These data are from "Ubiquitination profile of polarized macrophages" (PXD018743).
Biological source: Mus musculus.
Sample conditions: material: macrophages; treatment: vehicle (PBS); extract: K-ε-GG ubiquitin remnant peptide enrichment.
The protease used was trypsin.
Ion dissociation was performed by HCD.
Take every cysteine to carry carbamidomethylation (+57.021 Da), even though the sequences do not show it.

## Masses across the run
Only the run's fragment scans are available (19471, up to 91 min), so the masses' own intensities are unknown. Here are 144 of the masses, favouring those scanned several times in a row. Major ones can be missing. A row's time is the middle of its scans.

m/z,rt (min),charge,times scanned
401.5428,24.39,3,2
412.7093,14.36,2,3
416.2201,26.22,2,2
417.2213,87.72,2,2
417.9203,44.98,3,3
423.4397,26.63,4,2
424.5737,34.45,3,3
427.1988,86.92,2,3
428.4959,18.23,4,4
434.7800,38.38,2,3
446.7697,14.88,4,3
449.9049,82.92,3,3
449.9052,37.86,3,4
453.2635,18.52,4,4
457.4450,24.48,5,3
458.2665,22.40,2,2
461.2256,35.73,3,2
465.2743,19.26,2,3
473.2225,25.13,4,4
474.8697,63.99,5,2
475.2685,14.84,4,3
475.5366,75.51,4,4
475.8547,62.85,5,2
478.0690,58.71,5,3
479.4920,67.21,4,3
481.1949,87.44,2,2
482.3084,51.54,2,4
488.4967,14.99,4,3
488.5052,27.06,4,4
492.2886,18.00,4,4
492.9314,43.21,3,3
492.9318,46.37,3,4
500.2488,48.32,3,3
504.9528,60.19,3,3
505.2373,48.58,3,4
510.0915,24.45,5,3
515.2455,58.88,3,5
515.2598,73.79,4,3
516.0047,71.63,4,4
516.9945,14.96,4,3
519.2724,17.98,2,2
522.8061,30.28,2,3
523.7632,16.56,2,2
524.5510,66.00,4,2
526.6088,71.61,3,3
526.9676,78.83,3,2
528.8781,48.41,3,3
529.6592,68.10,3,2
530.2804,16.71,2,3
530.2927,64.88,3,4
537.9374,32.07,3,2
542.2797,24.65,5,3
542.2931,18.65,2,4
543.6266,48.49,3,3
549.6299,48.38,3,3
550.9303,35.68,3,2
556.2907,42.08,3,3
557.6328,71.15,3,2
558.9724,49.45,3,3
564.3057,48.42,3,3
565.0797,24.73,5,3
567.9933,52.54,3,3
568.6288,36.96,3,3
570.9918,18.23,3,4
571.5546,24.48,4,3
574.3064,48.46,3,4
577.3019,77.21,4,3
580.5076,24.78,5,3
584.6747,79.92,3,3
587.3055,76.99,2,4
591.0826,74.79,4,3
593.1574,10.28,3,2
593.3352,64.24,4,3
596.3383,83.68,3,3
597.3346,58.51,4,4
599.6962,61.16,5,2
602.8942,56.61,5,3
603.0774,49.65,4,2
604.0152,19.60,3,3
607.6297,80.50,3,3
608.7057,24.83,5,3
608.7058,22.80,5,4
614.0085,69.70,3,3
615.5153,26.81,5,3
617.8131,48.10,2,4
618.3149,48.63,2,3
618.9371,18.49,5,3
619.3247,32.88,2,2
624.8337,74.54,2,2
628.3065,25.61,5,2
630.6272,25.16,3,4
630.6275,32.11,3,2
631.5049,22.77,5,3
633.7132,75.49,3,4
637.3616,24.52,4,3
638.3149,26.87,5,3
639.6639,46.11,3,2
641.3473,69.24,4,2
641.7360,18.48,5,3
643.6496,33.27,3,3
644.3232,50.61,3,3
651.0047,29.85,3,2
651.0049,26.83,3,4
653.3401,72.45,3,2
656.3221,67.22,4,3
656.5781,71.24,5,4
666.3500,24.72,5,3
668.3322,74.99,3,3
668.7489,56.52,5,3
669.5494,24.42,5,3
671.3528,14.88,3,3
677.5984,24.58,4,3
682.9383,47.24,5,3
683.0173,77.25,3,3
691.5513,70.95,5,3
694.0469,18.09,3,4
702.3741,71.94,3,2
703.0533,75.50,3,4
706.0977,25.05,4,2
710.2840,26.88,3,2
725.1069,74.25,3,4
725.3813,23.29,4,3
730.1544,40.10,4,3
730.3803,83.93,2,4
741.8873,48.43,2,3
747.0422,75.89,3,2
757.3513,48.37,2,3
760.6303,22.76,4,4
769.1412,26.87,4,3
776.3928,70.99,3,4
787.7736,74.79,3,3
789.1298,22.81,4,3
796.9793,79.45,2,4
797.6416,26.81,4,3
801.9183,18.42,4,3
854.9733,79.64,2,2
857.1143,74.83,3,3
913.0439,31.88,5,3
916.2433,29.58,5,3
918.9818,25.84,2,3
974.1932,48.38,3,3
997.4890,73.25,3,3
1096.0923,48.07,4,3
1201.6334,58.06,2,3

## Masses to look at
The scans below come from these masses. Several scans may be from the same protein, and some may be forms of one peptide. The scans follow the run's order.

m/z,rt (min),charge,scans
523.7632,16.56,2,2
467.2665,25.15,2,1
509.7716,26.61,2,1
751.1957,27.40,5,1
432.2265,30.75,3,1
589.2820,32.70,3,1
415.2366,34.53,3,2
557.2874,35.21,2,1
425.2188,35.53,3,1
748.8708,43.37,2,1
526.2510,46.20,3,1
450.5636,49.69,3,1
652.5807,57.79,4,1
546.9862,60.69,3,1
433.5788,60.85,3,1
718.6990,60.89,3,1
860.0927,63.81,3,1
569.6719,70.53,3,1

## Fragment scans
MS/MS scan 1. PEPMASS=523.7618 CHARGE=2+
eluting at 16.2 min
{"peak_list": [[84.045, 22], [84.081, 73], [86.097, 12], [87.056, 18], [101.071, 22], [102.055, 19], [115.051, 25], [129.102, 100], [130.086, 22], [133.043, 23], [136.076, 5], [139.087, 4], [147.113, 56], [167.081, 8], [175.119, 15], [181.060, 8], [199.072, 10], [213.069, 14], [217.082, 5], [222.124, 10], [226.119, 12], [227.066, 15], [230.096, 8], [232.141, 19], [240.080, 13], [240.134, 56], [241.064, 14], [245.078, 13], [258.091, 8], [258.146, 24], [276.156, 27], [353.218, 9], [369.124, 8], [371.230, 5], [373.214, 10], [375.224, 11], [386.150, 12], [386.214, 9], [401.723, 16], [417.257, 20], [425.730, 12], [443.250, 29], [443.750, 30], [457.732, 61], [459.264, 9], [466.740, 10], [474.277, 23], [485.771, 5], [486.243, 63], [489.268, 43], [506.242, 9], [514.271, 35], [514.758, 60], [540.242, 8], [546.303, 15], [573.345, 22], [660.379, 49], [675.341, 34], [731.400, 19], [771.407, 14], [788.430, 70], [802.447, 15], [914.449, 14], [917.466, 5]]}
Rank 1: EDAK[GG]NVEK 90%
Protein: COMM domain-containing protein 10 (Commd10, Q8JZY2)
Interpreted peaks: 147.113: y1 | 276.156: y2 | 375.224: y3 | 489.268: y4 | 731.400: y5 | 802.447: y6 | 401.723: y6++ | 917.466: y7 | 245.078: b2 | 129.102: y1-H2O | 130.086: y1-NH3 | 258.146: y2-H2O | 227.066: b2-H2O | 540.242: b4-H2O | 102.055: a1 | 217.082: a2 | 514.758: precursor-H2O++ | 84.045: Imm-E-H2O | 84.081: Imm-K-NH3 | 87.056: Imm-N

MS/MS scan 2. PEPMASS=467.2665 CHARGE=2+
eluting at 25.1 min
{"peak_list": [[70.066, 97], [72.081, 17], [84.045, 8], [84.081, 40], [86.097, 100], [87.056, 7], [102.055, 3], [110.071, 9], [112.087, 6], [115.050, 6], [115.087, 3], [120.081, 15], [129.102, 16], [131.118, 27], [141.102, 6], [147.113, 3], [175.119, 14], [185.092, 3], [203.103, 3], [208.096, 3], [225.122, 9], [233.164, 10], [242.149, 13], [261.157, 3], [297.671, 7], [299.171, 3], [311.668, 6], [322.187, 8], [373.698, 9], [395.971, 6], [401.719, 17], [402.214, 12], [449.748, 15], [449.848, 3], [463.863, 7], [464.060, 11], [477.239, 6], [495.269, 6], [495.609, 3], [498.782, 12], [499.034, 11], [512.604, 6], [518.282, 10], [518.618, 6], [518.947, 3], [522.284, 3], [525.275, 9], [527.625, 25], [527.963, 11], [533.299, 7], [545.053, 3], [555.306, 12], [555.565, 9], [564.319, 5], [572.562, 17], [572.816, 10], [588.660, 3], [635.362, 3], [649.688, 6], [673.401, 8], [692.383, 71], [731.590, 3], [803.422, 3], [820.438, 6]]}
Rank 1: LQGAK[GG]FR 99%
Protein: Peroxisomal membrane protein PMP34 (Slc25a17, O70579)
Interpreted peaks: 175.119: y1 | 322.187: y2 | 564.319: y3 | 635.362: y4 | 692.383: y5 | 820.438: y6 | 242.149: b2 | 299.171: b3 | 803.422: y6-NH3 | 402.214: y6-NH3++ | 225.122: b2-NH3 | 297.671: b5-H2O++ | 84.045: Imm-Q-NH3 | 86.097: Imm-L/I | 112.087: Imm-R-NH3 | 120.081: Imm-F

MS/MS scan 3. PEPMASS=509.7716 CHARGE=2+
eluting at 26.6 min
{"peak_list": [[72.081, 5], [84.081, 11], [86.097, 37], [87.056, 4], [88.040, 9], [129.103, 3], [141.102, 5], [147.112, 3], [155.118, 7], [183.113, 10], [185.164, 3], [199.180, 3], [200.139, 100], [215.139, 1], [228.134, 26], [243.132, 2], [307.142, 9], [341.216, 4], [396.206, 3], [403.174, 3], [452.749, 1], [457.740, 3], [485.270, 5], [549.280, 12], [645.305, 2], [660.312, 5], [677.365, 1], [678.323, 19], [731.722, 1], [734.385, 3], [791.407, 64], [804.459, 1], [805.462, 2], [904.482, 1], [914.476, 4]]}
Rank 1: NILEK[GG]CK 99%
Protein: SH3 domain and tetratricopeptide repeats 1 (Sh3tc1, G3X9F6)
Interpreted peaks: 147.112: y1 | 307.142: y2 | 549.280: y3 | 678.323: y4 | 791.407: y5 | 396.206: y5++ | 904.482: y6 | 452.749: y6++ | 228.134: b2 | 341.216: b3 | 129.103: y1-H2O | 660.312: y4-H2O | 87.056: a1 | 200.139: a2 | 215.139: LE-CO internal | 243.132: LE internal | 403.174: K[GG]C internal | 485.270: LEK[GG] internal | 84.081: Imm-K-NH3 | 86.097: Imm-L/I

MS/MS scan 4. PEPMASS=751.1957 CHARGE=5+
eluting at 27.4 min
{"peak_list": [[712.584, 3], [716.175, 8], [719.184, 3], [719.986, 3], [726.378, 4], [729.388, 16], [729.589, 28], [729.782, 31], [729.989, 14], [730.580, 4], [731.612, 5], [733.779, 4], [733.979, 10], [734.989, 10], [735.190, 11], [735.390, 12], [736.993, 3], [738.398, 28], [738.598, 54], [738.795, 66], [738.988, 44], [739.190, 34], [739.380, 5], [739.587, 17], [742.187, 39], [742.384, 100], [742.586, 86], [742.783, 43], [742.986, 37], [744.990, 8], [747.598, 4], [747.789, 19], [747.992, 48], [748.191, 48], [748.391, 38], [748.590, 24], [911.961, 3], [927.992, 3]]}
Rank 1: unknown

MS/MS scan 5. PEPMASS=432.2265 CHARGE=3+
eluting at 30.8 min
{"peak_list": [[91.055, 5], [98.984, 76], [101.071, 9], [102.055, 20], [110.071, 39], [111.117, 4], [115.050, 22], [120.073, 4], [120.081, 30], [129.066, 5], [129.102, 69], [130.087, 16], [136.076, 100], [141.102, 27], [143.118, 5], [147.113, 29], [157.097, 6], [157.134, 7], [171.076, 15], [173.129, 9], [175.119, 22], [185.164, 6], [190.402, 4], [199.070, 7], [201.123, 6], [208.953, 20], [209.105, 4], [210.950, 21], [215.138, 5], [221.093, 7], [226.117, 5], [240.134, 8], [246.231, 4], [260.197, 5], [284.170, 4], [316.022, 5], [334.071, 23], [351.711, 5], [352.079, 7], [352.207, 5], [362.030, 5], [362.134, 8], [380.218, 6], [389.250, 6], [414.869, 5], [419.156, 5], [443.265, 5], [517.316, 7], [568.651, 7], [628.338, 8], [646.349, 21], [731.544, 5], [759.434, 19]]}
Rank 1: ESYGVIEQK[GG]K 90%
Protein: Hect domain and RLD 3 (Herc3, A6H6S0)
Interpreted peaks: 147.113: y1 | 389.250: y2 | 646.349: y4 | 759.434: y5 | 380.218: y5++ | 129.102: y1-H2O | 130.087: y1-NH3 | 628.338: y4-H2O | 199.070: b2-H2O | 362.134: b3-H2O | 419.156: b4-H2O | 102.055: a1 | 101.071: Imm-Q | 136.076: Imm-Y

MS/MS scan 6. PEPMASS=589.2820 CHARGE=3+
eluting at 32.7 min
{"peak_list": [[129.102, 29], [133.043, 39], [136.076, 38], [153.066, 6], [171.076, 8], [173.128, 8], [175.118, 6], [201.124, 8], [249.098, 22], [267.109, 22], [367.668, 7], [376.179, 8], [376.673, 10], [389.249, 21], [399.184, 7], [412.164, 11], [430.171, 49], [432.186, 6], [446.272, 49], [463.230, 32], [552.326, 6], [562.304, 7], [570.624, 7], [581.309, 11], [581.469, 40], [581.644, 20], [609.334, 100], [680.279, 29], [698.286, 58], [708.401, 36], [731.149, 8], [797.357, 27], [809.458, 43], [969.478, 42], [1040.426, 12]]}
Rank 1: EHYPNGVCTVYGK[GG]K 99%
Protein: F-actin-capping protein subunit alpha-2 (Capza2, P47754)
Interpreted peaks: 389.249: y2 | 446.272: y3 | 609.334: y4 | 708.401: y5 | 809.458: y6 | 969.478: y7 | 267.109: b2 | 430.171: b3 | 698.286: b6 | 797.357: b7 | 399.184: b7++ | 129.102: y1-H2O | 249.098: b2-H2O | 412.164: b3-H2O | 680.279: b6-H2O | 1040.426: b9-H2O | 173.128: TV-CO internal | 201.124: TV internal | 432.186: YPNG internal | 463.230: YGK[GG] internal | 133.043: Imm-C(cam) | 136.076: Imm-Y

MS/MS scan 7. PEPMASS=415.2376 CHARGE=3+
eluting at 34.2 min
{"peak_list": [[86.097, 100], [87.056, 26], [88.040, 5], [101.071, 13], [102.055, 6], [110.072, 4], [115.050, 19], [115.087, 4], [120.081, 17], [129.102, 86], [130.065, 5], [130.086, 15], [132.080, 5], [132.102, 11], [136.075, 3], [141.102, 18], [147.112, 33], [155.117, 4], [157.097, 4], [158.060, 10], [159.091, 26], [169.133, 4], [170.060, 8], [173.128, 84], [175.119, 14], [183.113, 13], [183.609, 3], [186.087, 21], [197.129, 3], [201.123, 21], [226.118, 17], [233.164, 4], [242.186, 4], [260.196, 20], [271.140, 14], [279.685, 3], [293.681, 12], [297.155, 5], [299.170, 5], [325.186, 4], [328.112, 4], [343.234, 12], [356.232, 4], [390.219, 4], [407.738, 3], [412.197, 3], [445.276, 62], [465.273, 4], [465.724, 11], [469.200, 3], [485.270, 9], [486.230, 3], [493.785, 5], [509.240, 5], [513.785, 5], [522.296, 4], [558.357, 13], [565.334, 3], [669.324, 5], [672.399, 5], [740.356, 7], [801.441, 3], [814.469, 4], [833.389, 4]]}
Rank 1: TVK[GG]ENLGQLK 99%
Protein: Interferon-induced helicase C domain-containing protein 1 (Ifih1, Q8R5F7)
Interpreted peaks: 147.112: y1 | 260.196: y2 | 445.276: y4 | 558.357: y5 | 279.685: y5++ | 672.399: y6 | 801.441: y7 | 522.296: y8++ | 201.123: b2 | 129.102: y1-H2O | 130.086: y1-NH3 | 242.186: y2-H2O | 513.785: y8-NH3++ | 183.113: b2-H2O | 669.324: b5-NH3 | 173.128: a2 | 186.087: GQ internal | 299.170: LGQ internal | 486.230: K[GG]EN internal | 86.097: Imm-L/I | 87.056: Imm-N | 101.071: Imm-Q | 102.055: Imm-E

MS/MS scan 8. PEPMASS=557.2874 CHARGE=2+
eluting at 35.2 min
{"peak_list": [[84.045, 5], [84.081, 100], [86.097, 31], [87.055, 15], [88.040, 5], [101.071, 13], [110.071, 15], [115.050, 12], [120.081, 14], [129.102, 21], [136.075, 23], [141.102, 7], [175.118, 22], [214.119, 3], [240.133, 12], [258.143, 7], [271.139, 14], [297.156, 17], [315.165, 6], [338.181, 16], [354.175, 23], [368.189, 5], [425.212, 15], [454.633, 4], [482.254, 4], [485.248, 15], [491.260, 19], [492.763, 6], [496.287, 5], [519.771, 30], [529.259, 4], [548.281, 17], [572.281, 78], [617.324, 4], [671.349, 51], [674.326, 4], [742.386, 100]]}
Rank 1: EK[GG]AVSFYR 99%
Protein: SH3 domain and tetratricopeptide repeats 1 (Sh3tc1, G3X9F6)
Interpreted peaks: 175.118: y1 | 338.181: y2 | 485.248: y3 | 572.281: y4 | 671.349: y5 | 742.386: y6 | 492.763: y7++ | 315.165: b5++ | 354.175: b2-H2O | 425.212: b3-H2O | 548.281: precursor-H2O++ | 240.133: AVS-H2O internal | 258.143: AVS internal | 84.045: Imm-E-H2O | 120.081: Imm-F | 136.075: Imm-Y

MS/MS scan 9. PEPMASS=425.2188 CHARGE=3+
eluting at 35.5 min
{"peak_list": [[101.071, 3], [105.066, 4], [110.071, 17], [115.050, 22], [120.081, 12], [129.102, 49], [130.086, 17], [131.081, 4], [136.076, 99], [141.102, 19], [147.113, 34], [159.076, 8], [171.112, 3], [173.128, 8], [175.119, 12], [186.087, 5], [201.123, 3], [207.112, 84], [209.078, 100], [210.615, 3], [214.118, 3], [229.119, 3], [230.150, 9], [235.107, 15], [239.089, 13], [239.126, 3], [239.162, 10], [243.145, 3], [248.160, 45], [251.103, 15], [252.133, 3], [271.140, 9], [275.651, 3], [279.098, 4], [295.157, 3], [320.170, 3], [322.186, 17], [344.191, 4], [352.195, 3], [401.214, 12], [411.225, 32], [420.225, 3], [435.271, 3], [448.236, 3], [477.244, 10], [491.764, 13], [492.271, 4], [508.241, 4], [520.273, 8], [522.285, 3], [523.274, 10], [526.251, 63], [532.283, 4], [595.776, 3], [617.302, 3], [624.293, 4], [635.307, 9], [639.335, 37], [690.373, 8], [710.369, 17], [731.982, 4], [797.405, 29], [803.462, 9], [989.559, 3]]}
Rank 1: AYK[GG]SALDYTK 99%
Protein: SH3 domain and tetratricopeptide repeats 1 (Sh3tc1, G3X9F6)
Interpreted peaks: 147.113: y1 | 248.160: y2 | 411.225: y3 | 526.251: y4 | 639.335: y5 | 320.170: y5++ | 710.369: y6 | 797.405: y7 | 520.273: y8++ | 235.107: b2 | 477.244: b3 | 239.126: b3++ | 129.102: y1-H2O | 130.086: y1-NH3 | 230.150: y2-H2O | 508.241: y4-H2O | 617.302: b5-H2O | 207.112: a2 | 131.081: SA-CO internal | 159.076: SA internal | 201.123: LD-CO internal | 229.119: LD internal | 251.103: DY-CO internal | 279.098: DY internal | 401.214: K[GG]SA internal | 136.076: Imm-Y

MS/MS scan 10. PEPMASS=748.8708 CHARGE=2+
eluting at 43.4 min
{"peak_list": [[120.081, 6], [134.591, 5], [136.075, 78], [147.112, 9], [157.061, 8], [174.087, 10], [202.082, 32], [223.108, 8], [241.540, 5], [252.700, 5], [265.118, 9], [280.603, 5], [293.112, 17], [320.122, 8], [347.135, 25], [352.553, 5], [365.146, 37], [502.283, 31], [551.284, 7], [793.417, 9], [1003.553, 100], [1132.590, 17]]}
Rank 1: NSYEPIK[GG]EFQK 99%
Protein: Centrosome-associated protein 350 (Cep350, E9Q309)
Interpreted peaks: 147.112: y1 | 551.284: y4 | 793.417: y5 | 1003.553: y7 | 502.283: y7++ | 1132.590: y8 | 202.082: b2 | 365.146: b3 | 347.135: b3-H2O | 174.087: a2 | 265.118: YE-CO internal | 293.112: YE internal | 120.081: Imm-F | 136.075: Imm-Y

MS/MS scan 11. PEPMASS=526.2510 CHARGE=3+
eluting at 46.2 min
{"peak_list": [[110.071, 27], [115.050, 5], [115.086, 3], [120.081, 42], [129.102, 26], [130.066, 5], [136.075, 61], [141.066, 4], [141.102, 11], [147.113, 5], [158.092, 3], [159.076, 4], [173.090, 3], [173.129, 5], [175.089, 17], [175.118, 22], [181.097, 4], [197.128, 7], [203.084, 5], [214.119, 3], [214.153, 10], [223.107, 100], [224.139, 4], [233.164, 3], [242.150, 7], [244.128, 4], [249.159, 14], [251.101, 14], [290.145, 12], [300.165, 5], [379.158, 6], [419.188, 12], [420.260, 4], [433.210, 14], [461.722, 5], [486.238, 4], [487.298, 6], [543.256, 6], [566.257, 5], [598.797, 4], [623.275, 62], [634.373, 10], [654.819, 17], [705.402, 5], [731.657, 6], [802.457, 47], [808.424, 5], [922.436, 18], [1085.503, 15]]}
Rank 1: SYQLYGK[GG]GFEDR 99%
Protein: Centrosome-associated protein 350 (Cep350, E9Q309)
Interpreted peaks: 175.118: y1 | 290.145: y2 | 419.188: y3 | 566.257: y4 | 623.275: y5 | 433.210: y6++ | 922.436: y7 | 461.722: y7++ | 1085.503: y8 | 543.256: y8++ | 251.101: b2 | 379.158: b3 | 158.092: y1-NH3 | 654.819: y10-H2O++ | 223.107: a2 | 214.153: QL-CO internal | 242.150: QL internal | 300.165: GK[GG] internal | 120.081: Imm-F | 136.075: Imm-Y

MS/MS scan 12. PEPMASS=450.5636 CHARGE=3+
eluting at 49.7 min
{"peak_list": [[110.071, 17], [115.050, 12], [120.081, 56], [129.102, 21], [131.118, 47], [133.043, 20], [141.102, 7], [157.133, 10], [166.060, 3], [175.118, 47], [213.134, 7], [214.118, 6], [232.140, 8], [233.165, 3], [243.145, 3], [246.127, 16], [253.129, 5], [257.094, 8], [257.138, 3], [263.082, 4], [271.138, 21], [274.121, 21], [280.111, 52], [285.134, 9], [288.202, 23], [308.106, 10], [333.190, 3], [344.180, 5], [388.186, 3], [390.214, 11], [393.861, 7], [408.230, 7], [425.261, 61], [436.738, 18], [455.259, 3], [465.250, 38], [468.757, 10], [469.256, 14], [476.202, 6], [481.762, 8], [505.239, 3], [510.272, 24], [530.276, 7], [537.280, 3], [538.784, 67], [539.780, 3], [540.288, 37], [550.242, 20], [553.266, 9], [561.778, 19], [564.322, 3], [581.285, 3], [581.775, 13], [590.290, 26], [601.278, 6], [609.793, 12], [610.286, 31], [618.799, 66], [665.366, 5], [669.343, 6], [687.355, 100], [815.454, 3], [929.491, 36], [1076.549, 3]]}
Rank 1: ICFK[GG]FDHLR 99%
Protein: F-actin-capping protein subunit alpha-2 (Capza2, P47754)
Interpreted peaks: 175.118: y1 | 288.202: y2 | 425.261: y3 | 213.134: y3++ | 540.288: y4 | 687.355: y5 | 344.180: y5++ | 929.491: y6 | 465.250: y6++ | 538.784: y7++ | 618.799: y8++ | 274.121: b2 | 408.230: y3-NH3 | 669.343: y5-H2O | 530.276: y7-NH3++ | 609.793: y8-H2O++ | 610.286: y8-NH3++ | 246.127: a2 | 280.111: CF-CO internal | 308.106: CF internal | 390.214: FK[GG] internal | 505.239: K[GG]FD internal | 537.280: FK[GG]F internal | 550.242: CFK[GG] internal | 110.071: Imm-H | 120.081: Imm-F | 133.043: Imm-C(cam)

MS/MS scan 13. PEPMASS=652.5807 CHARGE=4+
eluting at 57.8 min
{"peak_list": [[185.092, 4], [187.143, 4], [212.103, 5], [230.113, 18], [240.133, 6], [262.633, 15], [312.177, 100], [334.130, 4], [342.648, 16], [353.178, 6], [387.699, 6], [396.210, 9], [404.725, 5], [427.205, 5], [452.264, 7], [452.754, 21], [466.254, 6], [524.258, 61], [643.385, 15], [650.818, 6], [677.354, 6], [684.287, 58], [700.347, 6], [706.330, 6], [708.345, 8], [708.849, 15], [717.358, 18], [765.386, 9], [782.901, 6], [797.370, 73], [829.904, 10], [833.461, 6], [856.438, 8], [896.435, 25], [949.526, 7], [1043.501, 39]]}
Rank 1: QTHK[GG]NLLTQEGSIFVLCPDHR 99%
Protein: SH3 domain and tetratricopeptide repeats 1 (Sh3tc1, G3X9F6)
Interpreted peaks: 312.177: y2 | 427.205: y3 | 524.258: y4 | 262.633: y4++ | 684.287: y5 | 342.648: y5++ | 797.370: y6 | 896.435: y7 | 1043.501: y8 | 650.818: y11++ | 829.904: y14++ | 230.113: b2 | 949.526: b7 | 782.901: b13++ | 856.438: b14++ | 334.130: y5-NH3++ | 212.103: b2-H2O | 706.330: b5-NH3 | 353.178: b5-H2O++ | 466.254: b7-H2O++ | 717.358: b12-H2O++

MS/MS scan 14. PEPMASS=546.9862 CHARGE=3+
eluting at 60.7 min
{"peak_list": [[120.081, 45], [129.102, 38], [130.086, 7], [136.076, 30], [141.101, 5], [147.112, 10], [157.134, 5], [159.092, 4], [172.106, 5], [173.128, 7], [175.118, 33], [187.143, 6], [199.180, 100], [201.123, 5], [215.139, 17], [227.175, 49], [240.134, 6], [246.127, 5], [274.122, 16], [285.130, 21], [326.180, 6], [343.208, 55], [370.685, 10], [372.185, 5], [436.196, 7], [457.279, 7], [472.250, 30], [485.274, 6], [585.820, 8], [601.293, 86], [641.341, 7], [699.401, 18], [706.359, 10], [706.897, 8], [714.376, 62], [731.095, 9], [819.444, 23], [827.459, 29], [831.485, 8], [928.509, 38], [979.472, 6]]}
Rank 1: LLLEK[GG]TLLEEPAR 99%
Protein: Centrosome-associated protein 350 (Cep350, E9Q309)
Interpreted peaks: 175.118: y1 | 343.208: y3 | 172.106: y3++ | 472.250: y4 | 601.293: y5 | 714.376: y6 | 827.459: y7 | 928.509: y8 | 585.820: y9++ | 227.175: b2 | 326.180: y3-NH3 | 641.341: y10-H2O++ | 199.180: a2 | 187.143: TL-CO internal | 215.139: TL internal | 372.185: EK[GG] internal | 457.279: K[GG]TL internal | 485.274: LEK[GG] internal

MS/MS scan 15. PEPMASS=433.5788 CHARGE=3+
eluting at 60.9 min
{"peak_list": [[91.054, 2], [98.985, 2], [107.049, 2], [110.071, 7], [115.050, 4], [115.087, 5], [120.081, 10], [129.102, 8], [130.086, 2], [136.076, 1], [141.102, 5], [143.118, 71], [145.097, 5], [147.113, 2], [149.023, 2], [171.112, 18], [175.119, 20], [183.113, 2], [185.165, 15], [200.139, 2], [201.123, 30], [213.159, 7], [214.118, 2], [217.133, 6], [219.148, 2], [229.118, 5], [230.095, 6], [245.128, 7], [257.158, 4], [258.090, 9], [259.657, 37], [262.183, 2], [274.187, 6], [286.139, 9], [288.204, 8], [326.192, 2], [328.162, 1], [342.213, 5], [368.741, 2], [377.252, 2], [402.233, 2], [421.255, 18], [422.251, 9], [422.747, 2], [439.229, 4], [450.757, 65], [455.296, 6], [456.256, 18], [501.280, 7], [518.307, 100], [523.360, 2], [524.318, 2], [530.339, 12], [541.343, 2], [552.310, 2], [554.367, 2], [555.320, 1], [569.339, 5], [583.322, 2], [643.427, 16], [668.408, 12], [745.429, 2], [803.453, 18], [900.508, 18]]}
Rank 1: GLDLPCLK[GG]IR 99%
Protein: Interferon-induced helicase C domain-containing protein 1 (Ifih1, Q8R5F7)
Interpreted peaks: 175.119: y1 | 288.204: y2 | 530.339: y3 | 643.427: y4 | 803.453: y5 | 402.233: y5++ | 900.508: y6 | 450.757: y6++ | 171.112: b2 | 286.139: b3 | 257.158: y3-NH3++ | 143.118: a2

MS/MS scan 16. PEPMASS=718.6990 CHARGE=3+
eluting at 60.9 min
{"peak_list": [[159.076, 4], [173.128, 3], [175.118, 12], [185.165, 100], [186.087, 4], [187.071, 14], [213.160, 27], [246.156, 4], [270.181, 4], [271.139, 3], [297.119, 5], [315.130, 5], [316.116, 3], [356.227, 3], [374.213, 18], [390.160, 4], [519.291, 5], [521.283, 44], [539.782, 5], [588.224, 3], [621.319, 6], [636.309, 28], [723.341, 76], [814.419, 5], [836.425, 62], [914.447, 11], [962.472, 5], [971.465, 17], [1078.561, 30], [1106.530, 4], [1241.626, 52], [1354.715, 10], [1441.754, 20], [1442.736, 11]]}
Rank 1: LVGEEGQSIYK[GG]LSDFGAAR 99%
Protein: Inhibitor of nuclear factor kappa-B kinase subunit epsilon (Ikbke, Q9R0T8)
Interpreted peaks: 175.118: y1 | 246.156: y2 | 374.213: y4 | 521.283: y5 | 636.309: y6 | 723.341: y7 | 836.425: y8 | 1078.561: y9 | 539.782: y9++ | 1241.626: y10 | 621.319: y10++ | 1354.715: y11 | 1441.754: y12 | 971.465: y17++ | 213.160: b2 | 270.181: b3 | 962.472: y17-H2O++ | 185.165: a2 | 159.076: GE-CO internal | 186.087: GQ internal | 187.071: GE internal | 297.119: EGQ-H2O internal | 315.130: EGQ internal | 316.116: GEE internal | 356.227: K[GG]L internal | 519.291: IYK[GG] internal

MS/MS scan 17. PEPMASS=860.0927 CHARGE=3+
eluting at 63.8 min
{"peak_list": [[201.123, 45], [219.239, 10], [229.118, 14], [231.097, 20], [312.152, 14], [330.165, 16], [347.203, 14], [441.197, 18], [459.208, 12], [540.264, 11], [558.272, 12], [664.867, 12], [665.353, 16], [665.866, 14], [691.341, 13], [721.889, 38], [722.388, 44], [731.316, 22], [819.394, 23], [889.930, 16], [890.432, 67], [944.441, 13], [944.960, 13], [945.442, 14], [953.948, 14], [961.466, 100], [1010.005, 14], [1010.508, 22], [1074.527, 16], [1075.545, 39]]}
Rank 1: EVTEVLQEATCK[GG]IAAQQSETAR with an M+2 precursor 90%
Protein: Centrosome-associated protein 350 (Cep350, E9Q309)
Interpreted peaks: 347.203: y3 | 691.341: y6 | 819.394: y7 | 890.432: y8 | 961.466: y9 | 1010.005: y17++ | 229.118: b2 | 330.165: b3 | 459.208: b4 | 558.272: b5 | 944.441: y9-NH3 | 312.152: b3-H2O | 441.197: b4-H2O | 540.264: b5-H2O | 201.123: a2 | 231.097: TE internal | 945.442: y9-NH3 isotope | 1010.508: y17++ isotope

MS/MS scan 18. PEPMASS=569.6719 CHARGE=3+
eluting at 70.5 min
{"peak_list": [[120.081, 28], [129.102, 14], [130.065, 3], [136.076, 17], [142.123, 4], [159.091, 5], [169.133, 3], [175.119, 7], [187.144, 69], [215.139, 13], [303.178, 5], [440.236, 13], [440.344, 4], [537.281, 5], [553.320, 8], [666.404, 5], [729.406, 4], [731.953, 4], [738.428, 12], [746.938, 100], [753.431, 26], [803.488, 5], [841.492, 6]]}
Rank 1: TLGSLRNVLSLLHQR 99%
Protein: Peroxisomal membrane protein PMP34 (Slc25a17, O70579)
Interpreted peaks: 175.119: y1 | 303.178: y2 | 440.236: y3 | 553.320: y4 | 666.404: y5 | 753.431: y6 | 746.938: y13++ | 803.488: y14++ | 215.139: b2 | 841.492: b8 | 738.428: y13-NH3++ | 187.144: a2

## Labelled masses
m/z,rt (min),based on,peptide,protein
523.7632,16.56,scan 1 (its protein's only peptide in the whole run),EDAK[GG]NVEK,Commd10 (rests on one peptide)
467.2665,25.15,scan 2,LQGAK[GG]FR,Slc25a17
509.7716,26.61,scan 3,NILEK[GG]CK,Sh3tc1
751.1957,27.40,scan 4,unlabelled,-
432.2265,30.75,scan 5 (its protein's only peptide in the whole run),ESYGVIEQK[GG]K,Herc3 (rests on one peptide)
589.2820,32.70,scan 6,EHYPNGVCTVYGK[GG]K,Capza2
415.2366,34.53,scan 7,TVK[GG]ENLGQLK,Ifih1
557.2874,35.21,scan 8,EK[GG]AVSFYR,Sh3tc1
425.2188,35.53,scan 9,AYK[GG]SALDYTK,Sh3tc1
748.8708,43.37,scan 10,NSYEPIK[GG]EFQK,Cep350
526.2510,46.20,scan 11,SYQLYGK[GG]GFEDR,Cep350
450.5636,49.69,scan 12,ICFK[GG]FDHLR,Capza2
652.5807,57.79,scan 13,QTHK[GG]NLLTQEGSIFVLCPDHR,Sh3tc1
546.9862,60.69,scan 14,LLLEK[GG]TLLEEPAR,Cep350
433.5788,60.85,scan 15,GLDLPCLK[GG]IR,Ifih1
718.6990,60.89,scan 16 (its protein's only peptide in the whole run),LVGEEGQSIYK[GG]LSDFGAAR,Ikbke (rests on one peptide)
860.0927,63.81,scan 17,EVTEVLQEATCK[GG]IAAQQSETAR with an M+2 precursor,Cep350
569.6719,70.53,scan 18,TLGSLRNVLSLLHQR,Slc25a17

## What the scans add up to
- Scans 2 and 18: 2 peptides of Peroxisomal membrane protein PMP34 (Slc25a17, O70579). These scans cover residues 131-137 and 243-257 of its 307 residues.
- Scans 3, 8, 9 and 13: 4 peptides of SH3 domain and tetratricopeptide repeats 1 (Sh3tc1, G3X9F6). These scans cover residues 204-224, 453-459, 1055-1064 and 1138-1145 of its 1346 residues.
- Scans 6 and 12: 2 peptides of F-actin-capping protein subunit alpha-2 (Capza2, P47754). These scans cover residues 94-102 and 134-147 of its 286 residues.
- Scans 7 and 15: 2 peptides of Interferon-induced helicase C domain-containing protein 1 (Ifih1, Q8R5F7). These scans cover residues 521-530 and 976-985 of its 1025 residues.
- Scans 10, 11, 14 and 17: 4 peptides of Centrosome-associated protein 350 (Cep350, E9Q309). These scans cover residues 660-672, 1019-1029, 1068-1079 and 1416-1437 of its 3095 residues.